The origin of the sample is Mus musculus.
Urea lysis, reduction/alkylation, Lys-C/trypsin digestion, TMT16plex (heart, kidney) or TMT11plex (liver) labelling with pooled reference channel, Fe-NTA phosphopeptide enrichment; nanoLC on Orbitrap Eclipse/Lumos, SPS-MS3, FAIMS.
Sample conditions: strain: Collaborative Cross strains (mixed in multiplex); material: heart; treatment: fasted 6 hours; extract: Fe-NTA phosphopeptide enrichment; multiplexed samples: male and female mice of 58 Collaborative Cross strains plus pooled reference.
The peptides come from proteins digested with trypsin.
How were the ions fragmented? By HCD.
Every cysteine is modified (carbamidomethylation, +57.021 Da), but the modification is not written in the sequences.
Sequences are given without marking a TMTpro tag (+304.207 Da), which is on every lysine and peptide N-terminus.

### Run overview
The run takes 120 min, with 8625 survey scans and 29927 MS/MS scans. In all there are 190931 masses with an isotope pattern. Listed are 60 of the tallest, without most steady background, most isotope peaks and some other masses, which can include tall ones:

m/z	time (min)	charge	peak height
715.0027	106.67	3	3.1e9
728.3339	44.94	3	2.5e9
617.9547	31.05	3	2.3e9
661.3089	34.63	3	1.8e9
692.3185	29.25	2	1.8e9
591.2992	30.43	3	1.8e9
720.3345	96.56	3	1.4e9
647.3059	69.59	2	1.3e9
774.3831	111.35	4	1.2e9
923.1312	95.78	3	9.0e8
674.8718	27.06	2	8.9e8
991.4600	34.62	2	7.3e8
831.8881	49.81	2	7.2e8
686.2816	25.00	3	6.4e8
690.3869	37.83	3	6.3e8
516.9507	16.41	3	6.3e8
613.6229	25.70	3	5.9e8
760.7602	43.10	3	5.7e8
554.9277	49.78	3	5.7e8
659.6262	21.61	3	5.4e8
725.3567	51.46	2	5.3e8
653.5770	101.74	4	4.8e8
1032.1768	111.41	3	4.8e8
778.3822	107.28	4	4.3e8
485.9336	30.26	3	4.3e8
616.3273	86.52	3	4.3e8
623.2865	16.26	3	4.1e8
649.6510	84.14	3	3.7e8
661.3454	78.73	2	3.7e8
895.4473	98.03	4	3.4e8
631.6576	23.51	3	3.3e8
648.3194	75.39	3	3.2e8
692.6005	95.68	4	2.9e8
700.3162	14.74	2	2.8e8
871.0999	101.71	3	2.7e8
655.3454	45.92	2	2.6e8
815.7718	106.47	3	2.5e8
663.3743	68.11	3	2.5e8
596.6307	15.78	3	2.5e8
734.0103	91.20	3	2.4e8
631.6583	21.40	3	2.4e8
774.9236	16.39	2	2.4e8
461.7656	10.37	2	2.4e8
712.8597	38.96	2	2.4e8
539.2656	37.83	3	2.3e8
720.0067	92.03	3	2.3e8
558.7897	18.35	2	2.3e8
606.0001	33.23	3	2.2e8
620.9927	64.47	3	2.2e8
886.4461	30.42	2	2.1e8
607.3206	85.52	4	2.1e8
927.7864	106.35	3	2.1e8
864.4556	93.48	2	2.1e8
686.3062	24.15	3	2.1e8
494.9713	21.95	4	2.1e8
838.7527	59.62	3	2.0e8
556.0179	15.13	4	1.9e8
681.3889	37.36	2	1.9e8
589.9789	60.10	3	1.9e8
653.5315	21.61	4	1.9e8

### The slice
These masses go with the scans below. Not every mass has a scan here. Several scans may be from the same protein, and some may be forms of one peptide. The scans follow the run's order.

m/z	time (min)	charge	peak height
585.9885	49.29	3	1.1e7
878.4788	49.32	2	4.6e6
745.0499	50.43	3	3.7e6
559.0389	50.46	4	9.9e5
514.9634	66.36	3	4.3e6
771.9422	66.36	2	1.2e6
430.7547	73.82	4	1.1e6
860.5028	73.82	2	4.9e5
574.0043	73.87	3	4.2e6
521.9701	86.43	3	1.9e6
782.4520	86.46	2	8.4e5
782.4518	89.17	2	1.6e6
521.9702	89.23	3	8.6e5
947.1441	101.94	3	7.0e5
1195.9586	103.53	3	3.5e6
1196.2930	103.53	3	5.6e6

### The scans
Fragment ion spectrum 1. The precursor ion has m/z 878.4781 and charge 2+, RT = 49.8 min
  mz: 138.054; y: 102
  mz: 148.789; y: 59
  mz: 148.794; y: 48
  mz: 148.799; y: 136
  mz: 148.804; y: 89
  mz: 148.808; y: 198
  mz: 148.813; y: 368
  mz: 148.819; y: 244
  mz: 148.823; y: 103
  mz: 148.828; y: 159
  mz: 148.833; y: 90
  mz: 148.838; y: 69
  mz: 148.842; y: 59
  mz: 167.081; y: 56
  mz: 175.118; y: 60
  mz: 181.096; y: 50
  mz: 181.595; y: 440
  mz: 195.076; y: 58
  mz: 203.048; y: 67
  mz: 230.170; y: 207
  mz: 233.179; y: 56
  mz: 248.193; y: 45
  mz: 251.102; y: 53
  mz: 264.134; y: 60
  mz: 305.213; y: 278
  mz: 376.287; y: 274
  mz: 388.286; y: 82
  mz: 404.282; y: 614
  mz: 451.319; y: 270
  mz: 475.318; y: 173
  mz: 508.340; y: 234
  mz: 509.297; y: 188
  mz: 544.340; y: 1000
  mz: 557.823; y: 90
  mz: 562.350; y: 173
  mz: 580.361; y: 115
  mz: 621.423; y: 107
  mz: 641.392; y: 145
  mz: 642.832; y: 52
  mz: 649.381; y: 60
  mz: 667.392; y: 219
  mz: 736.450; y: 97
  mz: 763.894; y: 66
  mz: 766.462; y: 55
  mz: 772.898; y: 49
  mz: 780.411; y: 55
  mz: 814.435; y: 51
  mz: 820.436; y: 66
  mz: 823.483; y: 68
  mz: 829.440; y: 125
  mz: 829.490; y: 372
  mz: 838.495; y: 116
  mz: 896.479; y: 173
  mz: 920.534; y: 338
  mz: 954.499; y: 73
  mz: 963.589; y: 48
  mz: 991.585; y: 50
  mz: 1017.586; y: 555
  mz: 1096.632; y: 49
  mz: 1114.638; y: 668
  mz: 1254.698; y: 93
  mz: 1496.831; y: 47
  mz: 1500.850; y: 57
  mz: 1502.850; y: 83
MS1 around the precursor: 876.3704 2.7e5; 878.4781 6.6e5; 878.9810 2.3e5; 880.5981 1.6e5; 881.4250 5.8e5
Hits:
1. VAS[Phospho]PPPGVSEK, 0.99
Assignments: intact tag = 305.213; a1 = 376.287; b1 = 404.282; y1 = 451.319; b2 = 475.318; y7++ = 509.297; b3-H3PO4 = 544.340; y8++ = 557.823; y2-H2O = 562.350; y2 = 580.361; b4-H3PO4 = 641.392; y3-H2O = 649.381; y3 = 667.392; y4 = 766.462; y5 = 823.483; parent-H3PO4++ = 829.490; y6 = 920.534; b8-H3PO4 = 991.585; y7 = 1017.586; y8-H2O = 1096.632; y8 = 1114.638; y10-H3PO4 = 1254.698

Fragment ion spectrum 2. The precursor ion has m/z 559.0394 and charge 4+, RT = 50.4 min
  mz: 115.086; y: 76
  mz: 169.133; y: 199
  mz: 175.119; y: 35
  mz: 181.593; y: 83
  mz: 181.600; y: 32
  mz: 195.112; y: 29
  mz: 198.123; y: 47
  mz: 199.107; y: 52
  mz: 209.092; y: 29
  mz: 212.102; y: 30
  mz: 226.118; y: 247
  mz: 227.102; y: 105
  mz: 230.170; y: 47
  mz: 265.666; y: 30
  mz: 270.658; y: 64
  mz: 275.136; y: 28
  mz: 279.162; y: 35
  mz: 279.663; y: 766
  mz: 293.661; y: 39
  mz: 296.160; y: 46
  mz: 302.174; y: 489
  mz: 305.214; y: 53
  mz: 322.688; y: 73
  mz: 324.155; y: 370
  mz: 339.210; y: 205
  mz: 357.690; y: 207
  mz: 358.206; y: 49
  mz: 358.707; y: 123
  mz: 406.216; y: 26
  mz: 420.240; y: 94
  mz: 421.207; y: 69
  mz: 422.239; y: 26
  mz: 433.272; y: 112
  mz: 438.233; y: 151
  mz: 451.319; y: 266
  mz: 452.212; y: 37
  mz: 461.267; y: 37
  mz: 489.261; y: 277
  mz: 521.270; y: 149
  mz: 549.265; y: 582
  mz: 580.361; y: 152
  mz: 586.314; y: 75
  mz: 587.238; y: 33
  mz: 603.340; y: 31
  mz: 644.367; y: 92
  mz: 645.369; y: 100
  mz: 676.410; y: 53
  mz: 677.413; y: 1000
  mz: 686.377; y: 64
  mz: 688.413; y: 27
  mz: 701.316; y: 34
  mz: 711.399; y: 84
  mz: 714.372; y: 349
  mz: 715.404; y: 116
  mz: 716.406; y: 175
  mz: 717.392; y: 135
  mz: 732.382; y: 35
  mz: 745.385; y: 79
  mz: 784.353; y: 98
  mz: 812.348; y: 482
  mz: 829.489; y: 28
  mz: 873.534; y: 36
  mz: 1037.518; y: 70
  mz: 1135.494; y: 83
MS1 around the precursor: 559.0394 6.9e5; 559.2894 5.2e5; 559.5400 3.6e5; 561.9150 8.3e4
Hits:
1. DS[Phospho]PQPPEPQPVPEK, 0.99
Assignments: intact tag = 305.214; int. PPE = 324.155; y3++ = 339.210; b1 = 420.240; int. PPEP = 421.207; int. PQPV = 422.239; y1 = 451.319; int. QPPE = 452.212; b2-H3PO4 = 489.261; int. PQPPE = 549.265; y2 = 580.361; b3-H3PO4 = 586.314; b2 = 587.238; y3 = 677.413; y10++ = 711.399; b4-H3PO4 = 714.372; a4 = 784.353; b4 = 812.348; y5 = 873.534; b7-H3PO4 = 1037.518; b7 = 1135.494

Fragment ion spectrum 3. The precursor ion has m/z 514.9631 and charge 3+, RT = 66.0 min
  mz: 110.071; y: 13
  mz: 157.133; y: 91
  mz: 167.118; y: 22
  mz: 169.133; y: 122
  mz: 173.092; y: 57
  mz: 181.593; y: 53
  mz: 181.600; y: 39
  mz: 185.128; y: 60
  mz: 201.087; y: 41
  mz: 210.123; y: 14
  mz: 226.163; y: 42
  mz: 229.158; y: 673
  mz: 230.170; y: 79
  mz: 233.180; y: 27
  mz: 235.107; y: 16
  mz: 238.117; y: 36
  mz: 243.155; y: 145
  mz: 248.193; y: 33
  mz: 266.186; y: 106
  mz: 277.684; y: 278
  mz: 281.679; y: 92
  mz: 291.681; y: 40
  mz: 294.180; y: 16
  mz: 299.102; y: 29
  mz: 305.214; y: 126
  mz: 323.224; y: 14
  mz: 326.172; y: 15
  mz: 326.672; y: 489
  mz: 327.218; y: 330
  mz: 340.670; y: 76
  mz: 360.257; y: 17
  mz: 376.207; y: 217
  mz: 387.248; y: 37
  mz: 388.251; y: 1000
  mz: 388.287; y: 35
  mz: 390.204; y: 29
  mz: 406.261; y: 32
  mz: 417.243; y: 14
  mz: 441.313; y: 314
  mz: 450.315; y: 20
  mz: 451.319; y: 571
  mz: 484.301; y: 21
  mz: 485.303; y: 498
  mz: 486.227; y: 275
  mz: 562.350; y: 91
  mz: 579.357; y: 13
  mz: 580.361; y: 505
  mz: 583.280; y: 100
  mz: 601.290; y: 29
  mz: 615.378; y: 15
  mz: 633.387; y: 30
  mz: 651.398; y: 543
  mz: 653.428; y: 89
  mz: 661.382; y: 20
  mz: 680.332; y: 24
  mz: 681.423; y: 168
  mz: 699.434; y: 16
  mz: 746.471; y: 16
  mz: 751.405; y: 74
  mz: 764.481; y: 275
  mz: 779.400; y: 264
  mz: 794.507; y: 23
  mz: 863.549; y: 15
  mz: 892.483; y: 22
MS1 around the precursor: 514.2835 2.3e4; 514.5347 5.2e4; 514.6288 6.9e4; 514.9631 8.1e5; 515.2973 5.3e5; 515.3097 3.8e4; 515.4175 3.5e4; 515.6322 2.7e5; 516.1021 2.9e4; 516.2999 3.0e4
Hits:
1. T[Phospho]PPVLAEK, 0.99
Assignments: int. LA-CO = 157.133; int. AE-CO = 173.092; int. LA = 185.128; int. AE = 201.087; y1++ = 226.163; y2-H2O++ = 281.679; int. PPV = 294.180; intact tag = 305.214; y1 = 451.319; b2-H3PO4 = 485.303; b1 = 486.227; y2-H2O = 562.350; y2 = 580.361; b2 = 583.280; y3-H2O = 633.387; y3 = 651.398; b3 = 680.332; b4-H3PO4 = 681.423; y4-H2O = 746.471; a4 = 751.405; y4 = 764.481; b4 = 779.400; b5-H3PO4 = 794.507; y5 = 863.549; b5 = 892.483

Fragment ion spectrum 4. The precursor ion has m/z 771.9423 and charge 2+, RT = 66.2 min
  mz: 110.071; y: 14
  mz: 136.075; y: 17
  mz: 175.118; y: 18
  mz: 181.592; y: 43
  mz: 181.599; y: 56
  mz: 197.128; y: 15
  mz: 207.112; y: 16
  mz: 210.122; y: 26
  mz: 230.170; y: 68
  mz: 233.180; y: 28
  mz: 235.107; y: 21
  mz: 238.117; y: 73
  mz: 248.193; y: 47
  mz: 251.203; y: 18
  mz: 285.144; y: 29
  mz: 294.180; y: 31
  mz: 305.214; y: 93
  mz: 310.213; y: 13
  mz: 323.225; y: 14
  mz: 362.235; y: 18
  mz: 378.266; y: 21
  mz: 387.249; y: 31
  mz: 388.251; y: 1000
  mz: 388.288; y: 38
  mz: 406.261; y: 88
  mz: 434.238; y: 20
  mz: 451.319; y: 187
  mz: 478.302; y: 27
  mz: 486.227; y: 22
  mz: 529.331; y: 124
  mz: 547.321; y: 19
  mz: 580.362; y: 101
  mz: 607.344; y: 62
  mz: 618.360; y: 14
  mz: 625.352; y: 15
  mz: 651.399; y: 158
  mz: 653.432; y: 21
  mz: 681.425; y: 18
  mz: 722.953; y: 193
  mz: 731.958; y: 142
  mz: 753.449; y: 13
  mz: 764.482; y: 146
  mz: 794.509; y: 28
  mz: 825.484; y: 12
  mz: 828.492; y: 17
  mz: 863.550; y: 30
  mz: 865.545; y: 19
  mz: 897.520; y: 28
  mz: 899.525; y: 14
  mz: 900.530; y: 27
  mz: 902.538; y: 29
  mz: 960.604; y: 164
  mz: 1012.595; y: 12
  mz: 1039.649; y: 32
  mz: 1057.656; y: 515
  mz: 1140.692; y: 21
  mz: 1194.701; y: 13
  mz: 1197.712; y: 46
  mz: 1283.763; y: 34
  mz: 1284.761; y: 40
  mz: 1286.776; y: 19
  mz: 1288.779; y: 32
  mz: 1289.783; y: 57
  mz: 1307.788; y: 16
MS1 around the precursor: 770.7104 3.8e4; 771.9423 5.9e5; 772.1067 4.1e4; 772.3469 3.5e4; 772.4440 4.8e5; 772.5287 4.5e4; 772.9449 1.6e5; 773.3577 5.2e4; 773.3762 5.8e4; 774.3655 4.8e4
The same neutral mass as scan 3, at another charge and at about the same time. Shared peaks include scan 3's b1, y1, y2, y3, y4 and y5.
Hits:
1. T[Phospho]PPVLAEK, 0.99
Assignments: int. PV = 197.128; int. PPV = 294.180; intact tag = 305.214; int. PVL = 310.213; y1 = 451.319; int. PPVLA = 478.302; b1 = 486.227; y7++ = 529.331; y2 = 580.362; int. PPVLAE = 607.344; y3 = 651.399; b4-H3PO4 = 681.425; parent-H3PO4++ = 722.953; y4 = 764.482; b5-H3PO4 = 794.509; y5 = 863.550; b6-H3PO4 = 865.545; y6 = 960.604; y7-H2O = 1039.649; y7 = 1057.656

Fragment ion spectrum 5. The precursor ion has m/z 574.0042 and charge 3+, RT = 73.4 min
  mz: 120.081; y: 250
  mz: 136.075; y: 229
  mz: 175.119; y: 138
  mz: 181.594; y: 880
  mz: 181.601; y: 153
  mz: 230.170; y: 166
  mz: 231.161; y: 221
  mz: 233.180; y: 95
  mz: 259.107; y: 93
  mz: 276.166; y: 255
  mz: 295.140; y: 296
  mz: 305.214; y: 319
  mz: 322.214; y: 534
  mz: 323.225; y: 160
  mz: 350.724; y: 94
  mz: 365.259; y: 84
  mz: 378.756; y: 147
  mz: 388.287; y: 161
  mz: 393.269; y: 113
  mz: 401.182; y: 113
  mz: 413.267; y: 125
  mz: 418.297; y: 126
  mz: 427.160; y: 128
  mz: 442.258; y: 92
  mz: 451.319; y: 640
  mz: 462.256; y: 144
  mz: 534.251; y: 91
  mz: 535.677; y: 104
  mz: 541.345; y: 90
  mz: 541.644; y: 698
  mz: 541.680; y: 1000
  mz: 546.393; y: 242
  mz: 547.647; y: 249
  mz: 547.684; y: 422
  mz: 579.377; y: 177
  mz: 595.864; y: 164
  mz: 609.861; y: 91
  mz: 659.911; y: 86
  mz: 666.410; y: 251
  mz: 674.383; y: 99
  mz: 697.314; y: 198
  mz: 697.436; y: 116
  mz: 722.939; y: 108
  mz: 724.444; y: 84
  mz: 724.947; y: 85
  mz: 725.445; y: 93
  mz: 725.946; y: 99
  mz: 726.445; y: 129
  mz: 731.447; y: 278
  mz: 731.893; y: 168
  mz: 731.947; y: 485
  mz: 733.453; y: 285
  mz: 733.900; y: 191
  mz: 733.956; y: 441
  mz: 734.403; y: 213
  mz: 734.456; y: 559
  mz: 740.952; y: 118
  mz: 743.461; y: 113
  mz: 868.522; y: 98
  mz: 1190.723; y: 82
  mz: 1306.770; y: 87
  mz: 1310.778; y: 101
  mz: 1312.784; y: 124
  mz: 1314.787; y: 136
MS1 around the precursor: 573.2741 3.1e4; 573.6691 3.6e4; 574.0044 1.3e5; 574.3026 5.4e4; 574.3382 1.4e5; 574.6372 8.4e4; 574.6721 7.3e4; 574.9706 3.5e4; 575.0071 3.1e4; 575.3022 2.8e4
Hits:
1. RLS[Phospho]LSLSQK, 0.99
Assignments: b1++ = 231.161; intact tag = 305.214; b3-H3PO4++ = 322.214; b4-H3PO4++ = 378.756; y1 = 451.319; b5-H2O++ = 462.256; parent-H3PO4+++ = 541.345; y2 = 579.377; y3 = 666.410

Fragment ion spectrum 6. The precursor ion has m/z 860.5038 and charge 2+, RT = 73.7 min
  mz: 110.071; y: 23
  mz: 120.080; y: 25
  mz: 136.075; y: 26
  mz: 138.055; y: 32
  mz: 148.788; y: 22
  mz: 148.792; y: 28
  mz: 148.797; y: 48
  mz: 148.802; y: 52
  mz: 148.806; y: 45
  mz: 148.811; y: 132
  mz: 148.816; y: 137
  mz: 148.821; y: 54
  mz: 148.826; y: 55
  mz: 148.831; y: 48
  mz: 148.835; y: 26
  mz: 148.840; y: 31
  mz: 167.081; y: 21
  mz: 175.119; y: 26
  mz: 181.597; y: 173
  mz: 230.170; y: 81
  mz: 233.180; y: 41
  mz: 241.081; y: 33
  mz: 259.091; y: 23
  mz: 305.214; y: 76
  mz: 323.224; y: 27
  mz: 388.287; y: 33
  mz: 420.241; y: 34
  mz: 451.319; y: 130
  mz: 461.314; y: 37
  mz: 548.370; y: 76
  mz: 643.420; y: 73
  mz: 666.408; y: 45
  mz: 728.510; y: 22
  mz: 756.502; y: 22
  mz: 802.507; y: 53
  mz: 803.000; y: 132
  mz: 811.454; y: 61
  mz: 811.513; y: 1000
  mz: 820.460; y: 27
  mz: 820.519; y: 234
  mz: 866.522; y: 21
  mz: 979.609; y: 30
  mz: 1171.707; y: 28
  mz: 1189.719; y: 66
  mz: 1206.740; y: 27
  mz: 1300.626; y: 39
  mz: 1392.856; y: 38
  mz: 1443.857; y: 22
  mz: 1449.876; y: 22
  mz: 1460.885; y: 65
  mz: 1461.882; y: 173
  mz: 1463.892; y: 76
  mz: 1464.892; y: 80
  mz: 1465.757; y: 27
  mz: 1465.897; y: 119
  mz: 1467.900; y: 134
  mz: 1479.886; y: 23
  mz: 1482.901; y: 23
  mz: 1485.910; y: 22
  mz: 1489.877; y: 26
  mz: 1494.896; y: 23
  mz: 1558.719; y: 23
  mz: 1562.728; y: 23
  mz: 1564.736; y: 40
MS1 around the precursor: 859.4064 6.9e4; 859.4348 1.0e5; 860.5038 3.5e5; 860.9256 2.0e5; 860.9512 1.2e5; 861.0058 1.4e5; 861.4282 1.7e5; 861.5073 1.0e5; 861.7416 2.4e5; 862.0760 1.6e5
Hits:
1. RLS[Phospho]LSLSQK, 0.99
Assignments: intact tag = 305.214; y1 = 451.319; b1 = 461.314; b3-H3PO4 = 643.420; y3 = 666.408; b4-H3PO4 = 756.502; parent-H3PO4++ = 811.513; y5 = 866.522; y6 = 979.609; b8-H3PO4 = 1171.707

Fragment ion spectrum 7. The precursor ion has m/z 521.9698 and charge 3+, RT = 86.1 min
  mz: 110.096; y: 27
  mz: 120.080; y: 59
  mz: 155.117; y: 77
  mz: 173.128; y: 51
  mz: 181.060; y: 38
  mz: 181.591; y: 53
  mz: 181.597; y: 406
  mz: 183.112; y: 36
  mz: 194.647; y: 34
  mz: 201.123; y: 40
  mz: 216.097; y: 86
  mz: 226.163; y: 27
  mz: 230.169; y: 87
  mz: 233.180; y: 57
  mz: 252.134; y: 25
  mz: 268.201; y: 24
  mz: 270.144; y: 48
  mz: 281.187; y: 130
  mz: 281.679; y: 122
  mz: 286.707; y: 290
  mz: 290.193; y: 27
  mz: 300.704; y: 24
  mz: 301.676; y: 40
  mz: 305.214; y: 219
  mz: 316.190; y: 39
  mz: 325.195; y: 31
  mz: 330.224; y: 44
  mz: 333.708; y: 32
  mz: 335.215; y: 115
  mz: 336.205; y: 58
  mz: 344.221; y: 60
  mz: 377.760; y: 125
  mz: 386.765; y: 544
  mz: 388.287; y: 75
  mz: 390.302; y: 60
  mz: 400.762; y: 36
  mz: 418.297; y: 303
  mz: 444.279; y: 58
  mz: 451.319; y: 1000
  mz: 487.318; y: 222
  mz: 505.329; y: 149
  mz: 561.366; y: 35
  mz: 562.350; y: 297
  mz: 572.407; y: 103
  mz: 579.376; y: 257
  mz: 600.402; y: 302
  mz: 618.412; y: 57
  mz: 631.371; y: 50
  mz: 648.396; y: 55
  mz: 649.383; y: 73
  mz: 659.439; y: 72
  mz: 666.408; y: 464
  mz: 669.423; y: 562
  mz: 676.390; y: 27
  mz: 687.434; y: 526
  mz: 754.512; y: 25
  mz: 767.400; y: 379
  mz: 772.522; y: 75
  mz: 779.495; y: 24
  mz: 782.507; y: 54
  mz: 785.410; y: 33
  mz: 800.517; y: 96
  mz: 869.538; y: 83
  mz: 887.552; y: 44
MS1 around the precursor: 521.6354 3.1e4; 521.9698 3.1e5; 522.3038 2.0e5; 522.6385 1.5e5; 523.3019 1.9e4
Relative to scan 5, the neutral mass is about 156.10 Da lighter. Recurring here: scan 5's y1, y2 and y3.
Hits:
1. LSLS[Phospho]LSQK, 0.65
2. LS[Phospho]LSLSQK, 0.35
These differ only in where the modification sits.
Assignments, taking the likeliest candidate: int. SL-CO = 173.128; int. SL-H2O = 183.112; int. SL = 201.123; int. SQ = 216.097; y1++ = 226.163; y2-NH3++ = 281.679; y2++ = 290.193; intact tag = 305.214; y3-NH3++ = 325.195; y3++ = 333.708; a1 = 390.302; b1 = 418.297; y1 = 451.319; b2-H2O = 487.318; b2 = 505.329; y2-H2O = 561.366; y2-NH3 = 562.350; y2 = 579.376; b3-H2O = 600.402; b3 = 618.412; y3-H2O = 648.396; y3-NH3 = 649.383; y3 = 666.408; b4-H3PO4 = 687.434; b4-H2O = 767.400; y4 = 779.495; b4 = 785.410; b5-H3PO4 = 800.517; b6-H3PO4 = 887.552

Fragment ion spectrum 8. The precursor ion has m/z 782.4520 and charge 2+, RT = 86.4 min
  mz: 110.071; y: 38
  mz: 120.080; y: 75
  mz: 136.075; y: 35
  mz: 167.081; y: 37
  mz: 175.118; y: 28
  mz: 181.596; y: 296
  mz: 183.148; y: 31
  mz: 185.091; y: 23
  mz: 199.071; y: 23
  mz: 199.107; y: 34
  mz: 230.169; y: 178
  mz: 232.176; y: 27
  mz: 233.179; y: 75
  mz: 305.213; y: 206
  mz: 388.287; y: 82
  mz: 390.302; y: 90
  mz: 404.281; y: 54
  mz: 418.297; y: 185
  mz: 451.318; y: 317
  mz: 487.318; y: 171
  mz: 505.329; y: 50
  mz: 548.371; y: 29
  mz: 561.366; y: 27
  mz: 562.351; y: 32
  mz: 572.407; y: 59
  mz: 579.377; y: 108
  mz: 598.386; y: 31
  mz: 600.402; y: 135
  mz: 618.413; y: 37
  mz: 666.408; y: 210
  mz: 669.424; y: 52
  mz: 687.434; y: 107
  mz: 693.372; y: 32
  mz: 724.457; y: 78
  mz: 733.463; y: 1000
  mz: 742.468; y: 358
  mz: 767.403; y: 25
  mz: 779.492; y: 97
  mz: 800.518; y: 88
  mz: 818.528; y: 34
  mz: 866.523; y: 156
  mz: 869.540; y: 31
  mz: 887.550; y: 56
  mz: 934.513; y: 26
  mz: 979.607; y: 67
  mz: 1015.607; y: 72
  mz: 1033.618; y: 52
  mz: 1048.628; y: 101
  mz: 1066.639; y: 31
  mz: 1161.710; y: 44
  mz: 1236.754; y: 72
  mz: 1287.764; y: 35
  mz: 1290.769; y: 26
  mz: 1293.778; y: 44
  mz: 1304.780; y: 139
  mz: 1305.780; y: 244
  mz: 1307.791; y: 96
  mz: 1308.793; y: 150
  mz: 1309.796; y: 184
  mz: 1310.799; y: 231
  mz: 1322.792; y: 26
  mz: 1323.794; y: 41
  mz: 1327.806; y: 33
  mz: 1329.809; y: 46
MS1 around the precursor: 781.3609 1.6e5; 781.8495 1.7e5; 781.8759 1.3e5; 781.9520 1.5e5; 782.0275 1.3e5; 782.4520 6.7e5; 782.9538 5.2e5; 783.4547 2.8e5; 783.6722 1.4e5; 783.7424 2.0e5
Against scan 5, this peptide measures about 156.10 Da lighter. Shared peaks include scan 5's y1, y2 and y3.
Hits:
1. LS[Phospho]LSLSQK, 0.98
Assignments: intact tag = 305.213; a1 = 390.302; b1 = 418.297; y1 = 451.318; b2-H3PO4 = 487.318; y2-H2O = 561.366; y2-NH3 = 562.351; y2 = 579.377; b3-H3PO4 = 600.402; y3 = 666.408; b4-H3PO4 = 687.434; parent-H3PO4++ = 733.463; b4-H2O = 767.403; y4 = 779.492; b5-H3PO4 = 800.518; y5 = 866.523; b6-H3PO4 = 887.550; y6 = 979.607; b7-H3PO4 = 1015.607; y7-H3PO4 = 1048.628

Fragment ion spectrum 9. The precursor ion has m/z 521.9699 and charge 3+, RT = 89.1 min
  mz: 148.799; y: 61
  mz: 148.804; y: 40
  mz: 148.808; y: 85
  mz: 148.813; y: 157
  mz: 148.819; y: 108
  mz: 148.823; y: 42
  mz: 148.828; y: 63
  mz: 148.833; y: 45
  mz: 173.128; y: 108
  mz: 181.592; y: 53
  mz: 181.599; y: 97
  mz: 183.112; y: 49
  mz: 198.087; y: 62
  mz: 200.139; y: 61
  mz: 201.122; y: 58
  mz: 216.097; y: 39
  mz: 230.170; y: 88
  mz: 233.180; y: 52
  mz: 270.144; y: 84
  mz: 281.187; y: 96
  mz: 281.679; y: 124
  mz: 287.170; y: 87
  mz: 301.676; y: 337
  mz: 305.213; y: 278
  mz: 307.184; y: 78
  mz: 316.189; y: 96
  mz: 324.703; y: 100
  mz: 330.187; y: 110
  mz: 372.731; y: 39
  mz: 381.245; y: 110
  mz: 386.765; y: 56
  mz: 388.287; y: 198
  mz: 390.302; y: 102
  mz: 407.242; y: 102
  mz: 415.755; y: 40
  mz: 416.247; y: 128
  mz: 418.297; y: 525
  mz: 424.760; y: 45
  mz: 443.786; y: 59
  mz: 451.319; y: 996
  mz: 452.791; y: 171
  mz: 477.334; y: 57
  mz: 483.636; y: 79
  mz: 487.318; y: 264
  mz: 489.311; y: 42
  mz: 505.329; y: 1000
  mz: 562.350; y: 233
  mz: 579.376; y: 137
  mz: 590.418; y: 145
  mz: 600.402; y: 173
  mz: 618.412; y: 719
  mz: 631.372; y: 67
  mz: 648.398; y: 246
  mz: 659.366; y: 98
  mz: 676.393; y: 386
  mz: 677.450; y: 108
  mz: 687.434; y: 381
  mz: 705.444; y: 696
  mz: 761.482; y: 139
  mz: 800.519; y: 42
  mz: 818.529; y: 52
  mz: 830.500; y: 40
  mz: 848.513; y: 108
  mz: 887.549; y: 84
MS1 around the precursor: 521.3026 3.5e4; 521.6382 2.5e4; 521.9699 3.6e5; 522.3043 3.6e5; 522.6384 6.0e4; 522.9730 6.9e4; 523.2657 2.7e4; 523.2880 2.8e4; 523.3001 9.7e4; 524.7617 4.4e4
Same neutral mass as scan 8, in a different charge state, but 3 min later. A modification may sit on another residue here, which would move the fragments between the two sites. Recurring here: scan 8's b1, y1 and y2.
Hits:
1. LSLSLS[Phospho]QK, 0.99
Assignments: int. SL-CO = 173.128; int. SL-H2O = 183.112; int. SL = 201.122; y2-NH3++ = 281.679; intact tag = 305.213; y3-H3PO4++ = 324.703; y4-H3PO4++ = 381.245; a1 = 390.302; b1 = 418.297; y5-H3PO4++ = 424.760; y1 = 451.319; a2 = 477.334; b2-H2O = 487.318; parent-H3PO4+++ = 489.311; b2 = 505.329; y2-NH3 = 562.350; y2 = 579.376; a3 = 590.418; b3-H2O = 600.402; b3 = 618.412; y3-H3PO4 = 648.398; a4 = 677.450; b4-H2O = 687.434; b4 = 705.444; y4-H3PO4 = 761.482; b5-H2O = 800.519; b5 = 818.529; y5-H3PO4 = 848.513; b6-H3PO4 = 887.549

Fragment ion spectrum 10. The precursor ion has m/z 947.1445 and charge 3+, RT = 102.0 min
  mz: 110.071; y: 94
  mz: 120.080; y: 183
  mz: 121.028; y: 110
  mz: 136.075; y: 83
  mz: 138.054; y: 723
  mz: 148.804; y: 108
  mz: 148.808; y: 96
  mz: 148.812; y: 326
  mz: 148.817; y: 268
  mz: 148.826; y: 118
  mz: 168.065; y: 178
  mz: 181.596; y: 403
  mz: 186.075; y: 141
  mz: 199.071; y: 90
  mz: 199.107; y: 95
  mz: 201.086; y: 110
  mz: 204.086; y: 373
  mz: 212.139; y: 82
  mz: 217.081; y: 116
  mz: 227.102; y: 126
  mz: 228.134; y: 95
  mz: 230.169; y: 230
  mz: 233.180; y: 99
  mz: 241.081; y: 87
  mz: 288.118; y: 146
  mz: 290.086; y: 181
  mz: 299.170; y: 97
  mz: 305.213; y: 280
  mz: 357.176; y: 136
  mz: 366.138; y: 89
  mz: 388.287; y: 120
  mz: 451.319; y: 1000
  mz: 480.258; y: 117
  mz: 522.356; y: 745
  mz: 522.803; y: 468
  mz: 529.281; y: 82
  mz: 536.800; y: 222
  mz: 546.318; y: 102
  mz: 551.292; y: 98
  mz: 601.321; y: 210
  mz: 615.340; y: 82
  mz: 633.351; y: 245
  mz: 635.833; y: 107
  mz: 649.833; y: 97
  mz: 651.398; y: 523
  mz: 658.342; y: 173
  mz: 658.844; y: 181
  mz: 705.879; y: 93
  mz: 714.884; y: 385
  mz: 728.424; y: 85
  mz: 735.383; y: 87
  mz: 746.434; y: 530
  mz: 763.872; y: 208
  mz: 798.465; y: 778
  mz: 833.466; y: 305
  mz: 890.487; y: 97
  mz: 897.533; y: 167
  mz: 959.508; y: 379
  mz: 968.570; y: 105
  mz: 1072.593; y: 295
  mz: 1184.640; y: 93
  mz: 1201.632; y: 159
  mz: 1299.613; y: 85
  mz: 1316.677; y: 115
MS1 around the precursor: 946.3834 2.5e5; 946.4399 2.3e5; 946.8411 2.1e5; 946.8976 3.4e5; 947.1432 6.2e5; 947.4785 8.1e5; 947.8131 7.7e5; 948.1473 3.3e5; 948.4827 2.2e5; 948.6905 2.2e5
Hits:
1. PGSSLSGS[Phospho]IENLESEAVFEAK, 0.99
Assignments: imm. F = 120.080; int. ES-H2O = 199.071; int. EA = 201.086; int. ES = 217.081; int. NL = 228.134; int. SEA = 288.118; intact tag = 305.213; int. IEN = 357.176; y1 = 451.319; y2 = 522.356; b3 = 546.318; b4-H2O = 615.340; b4 = 633.351; y3 = 651.398; b5-H2O = 728.424; b5 = 746.434; y4 = 798.465; b6 = 833.466; b7 = 890.487; y5 = 897.533; b8-H3PO4 = 959.508; y6 = 968.570; b9-H3PO4 = 1072.593; y8 = 1184.640; b10-H3PO4 = 1201.632; b10 = 1299.613

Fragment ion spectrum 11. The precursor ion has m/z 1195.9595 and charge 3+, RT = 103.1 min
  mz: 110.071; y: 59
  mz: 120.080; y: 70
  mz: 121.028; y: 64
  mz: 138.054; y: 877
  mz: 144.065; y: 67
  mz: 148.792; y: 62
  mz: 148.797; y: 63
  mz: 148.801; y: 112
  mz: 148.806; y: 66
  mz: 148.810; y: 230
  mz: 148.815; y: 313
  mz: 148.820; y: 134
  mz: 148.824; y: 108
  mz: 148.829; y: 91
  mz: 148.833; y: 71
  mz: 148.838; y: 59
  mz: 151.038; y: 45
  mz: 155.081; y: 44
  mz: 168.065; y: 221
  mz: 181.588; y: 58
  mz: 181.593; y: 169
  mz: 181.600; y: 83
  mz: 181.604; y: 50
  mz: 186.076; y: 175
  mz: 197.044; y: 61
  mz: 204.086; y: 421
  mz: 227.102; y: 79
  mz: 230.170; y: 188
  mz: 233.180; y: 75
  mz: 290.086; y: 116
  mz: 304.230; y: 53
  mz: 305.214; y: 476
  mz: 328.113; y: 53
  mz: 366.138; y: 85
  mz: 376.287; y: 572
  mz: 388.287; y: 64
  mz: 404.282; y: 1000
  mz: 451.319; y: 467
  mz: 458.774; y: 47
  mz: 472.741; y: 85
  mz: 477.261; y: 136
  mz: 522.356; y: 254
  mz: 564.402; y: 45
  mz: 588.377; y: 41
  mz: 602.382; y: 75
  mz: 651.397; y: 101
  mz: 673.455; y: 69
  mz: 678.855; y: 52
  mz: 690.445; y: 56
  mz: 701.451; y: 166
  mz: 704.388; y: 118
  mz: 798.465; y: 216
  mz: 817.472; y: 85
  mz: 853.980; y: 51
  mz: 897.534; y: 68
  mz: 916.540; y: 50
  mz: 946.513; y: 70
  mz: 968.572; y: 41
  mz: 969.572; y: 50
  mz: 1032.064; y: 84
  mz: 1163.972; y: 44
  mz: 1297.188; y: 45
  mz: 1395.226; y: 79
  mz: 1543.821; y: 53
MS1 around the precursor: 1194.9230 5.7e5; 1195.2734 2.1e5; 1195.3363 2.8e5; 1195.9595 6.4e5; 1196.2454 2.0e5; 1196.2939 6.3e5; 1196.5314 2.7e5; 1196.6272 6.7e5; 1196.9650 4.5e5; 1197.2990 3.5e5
Hits:
1. VPTVPPRPGSSLSGSIENLES[Phospho]EAVFEAK, 0.45
2. VPTVPPRPGSSLS[Phospho]GSIENLESEAVFEAK, 0.15
3. VPTVPPRPGSSLSGS[Phospho]IENLESEAVFEAK, 0.15
4. VPTVPPRPGSS[Phospho]LSGSIENLESEAVFEAK, 0.10
5. something else, 0.15
These differ only in where the modification sits.
Assignments, taking the likeliest candidate: imm. F = 120.080; intact tag = 305.214; a1 = 376.287; b1 = 404.282; y1 = 451.319; y2 = 522.356; b3 = 602.382; y3 = 651.397; a4 = 673.455; b4 = 701.451; y4 = 798.465; y5 = 897.534; y6 = 968.572; y6 isotope = 969.572; b18-NH3++ = 1032.064

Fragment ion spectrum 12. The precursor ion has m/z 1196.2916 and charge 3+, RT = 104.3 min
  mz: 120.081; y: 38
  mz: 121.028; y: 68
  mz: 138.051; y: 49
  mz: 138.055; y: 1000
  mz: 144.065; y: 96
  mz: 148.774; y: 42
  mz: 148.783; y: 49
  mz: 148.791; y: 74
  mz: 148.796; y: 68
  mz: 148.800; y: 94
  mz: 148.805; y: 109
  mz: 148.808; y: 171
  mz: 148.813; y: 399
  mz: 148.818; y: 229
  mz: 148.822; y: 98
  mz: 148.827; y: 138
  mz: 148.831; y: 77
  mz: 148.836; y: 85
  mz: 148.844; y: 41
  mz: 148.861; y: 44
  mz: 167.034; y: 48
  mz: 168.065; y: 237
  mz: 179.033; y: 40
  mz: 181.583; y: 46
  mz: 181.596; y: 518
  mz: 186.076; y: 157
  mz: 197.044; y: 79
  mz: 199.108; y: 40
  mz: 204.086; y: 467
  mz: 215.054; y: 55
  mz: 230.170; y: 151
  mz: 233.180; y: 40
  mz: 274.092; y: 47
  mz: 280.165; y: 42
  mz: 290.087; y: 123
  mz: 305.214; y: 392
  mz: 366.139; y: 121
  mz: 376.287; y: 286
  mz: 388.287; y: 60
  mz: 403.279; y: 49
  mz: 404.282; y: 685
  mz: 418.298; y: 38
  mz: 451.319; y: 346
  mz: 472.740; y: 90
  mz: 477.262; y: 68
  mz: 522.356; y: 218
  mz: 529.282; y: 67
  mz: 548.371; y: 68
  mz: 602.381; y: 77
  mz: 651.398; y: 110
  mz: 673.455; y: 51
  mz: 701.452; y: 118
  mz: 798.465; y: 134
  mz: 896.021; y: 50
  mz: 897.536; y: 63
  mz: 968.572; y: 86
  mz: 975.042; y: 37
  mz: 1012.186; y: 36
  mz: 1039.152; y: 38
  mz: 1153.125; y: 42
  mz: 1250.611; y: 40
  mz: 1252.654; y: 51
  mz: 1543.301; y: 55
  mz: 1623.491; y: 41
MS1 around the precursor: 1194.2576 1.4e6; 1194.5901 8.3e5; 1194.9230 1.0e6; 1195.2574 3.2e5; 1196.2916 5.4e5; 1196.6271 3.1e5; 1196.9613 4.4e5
Hits:
1. VPTVPPRPGSSLSGSIENLES[Phospho]EAVFEAK as its M+1 isotope, 0.60
2. VPTVPPRPGSSLSGS[Phospho]IENLESEAVFEAK as its M+1 isotope, 0.10
3. VPTVPPRPGSSLS[Phospho]GSIENLESEAVFEAK as its M+1 isotope, 0.10
4. something else, 0.20
These differ only in where the modification sits.
Assignments, taking the likeliest candidate: imm. F = 120.081; intact tag = 305.214; a1 = 376.287; b1 = 404.282; y1 = 451.319; y2 = 522.356; b3 = 602.381; y3 = 651.398; a4 = 673.455; b4 = 701.452; y4 = 798.465; y5 = 897.536; y6 = 968.572; b17-NH3++ = 975.042; b20-NH3++ = 1153.125

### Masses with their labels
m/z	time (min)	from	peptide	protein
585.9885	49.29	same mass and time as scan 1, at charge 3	VAS[Phospho]PPPGVSEK	Speg
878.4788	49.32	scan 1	VAS[Phospho]PPPGVSEK	Speg
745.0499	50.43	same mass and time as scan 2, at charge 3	DS[Phospho]PQPPEPQPVPEK	Speg
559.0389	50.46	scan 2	DS[Phospho]PQPPEPQPVPEK	Speg
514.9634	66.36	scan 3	T[Phospho]PPVLAEK	Speg
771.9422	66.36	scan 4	T[Phospho]PPVLAEK	Speg
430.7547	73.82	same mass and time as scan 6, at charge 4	RLS[Phospho]LSLSQK	Speg
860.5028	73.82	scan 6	RLS[Phospho]LSLSQK	Speg
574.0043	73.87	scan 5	RLS[Phospho]LSLSQK	Speg
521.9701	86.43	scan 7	LSLS[Phospho]LSQK (site uncertain)	Speg
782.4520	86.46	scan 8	LS[Phospho]LSLSQK	Speg
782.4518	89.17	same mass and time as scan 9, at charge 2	LSLSLS[Phospho]QK	Speg
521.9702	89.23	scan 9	LSLSLS[Phospho]QK	Speg
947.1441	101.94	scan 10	PGSSLSGS[Phospho]IENLESEAVFEAK	Speg
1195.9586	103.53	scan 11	VPTVPPRPGSSLSGSIENLES[Phospho]EAVFEAK (site uncertain)	Speg
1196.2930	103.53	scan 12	VPTVPPRPGSSLSGSIENLES[Phospho]EAVFEAK as its M+1 isotope (uncertain)	Speg, if the peptide is right

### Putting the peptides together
- Scans 1, 2, 3, 4, 5, 6, 7, 8, 9, 10 and 11: 7 peptides of Striated muscle-specific serine/threonine-protein kinase (Speg, Q62407). These scans cover residues 2206-2219, 2286-2296, 2303-2310, 2313-2340 and 2411-2419 of its 3262 residues. Scan 12 may belong here too.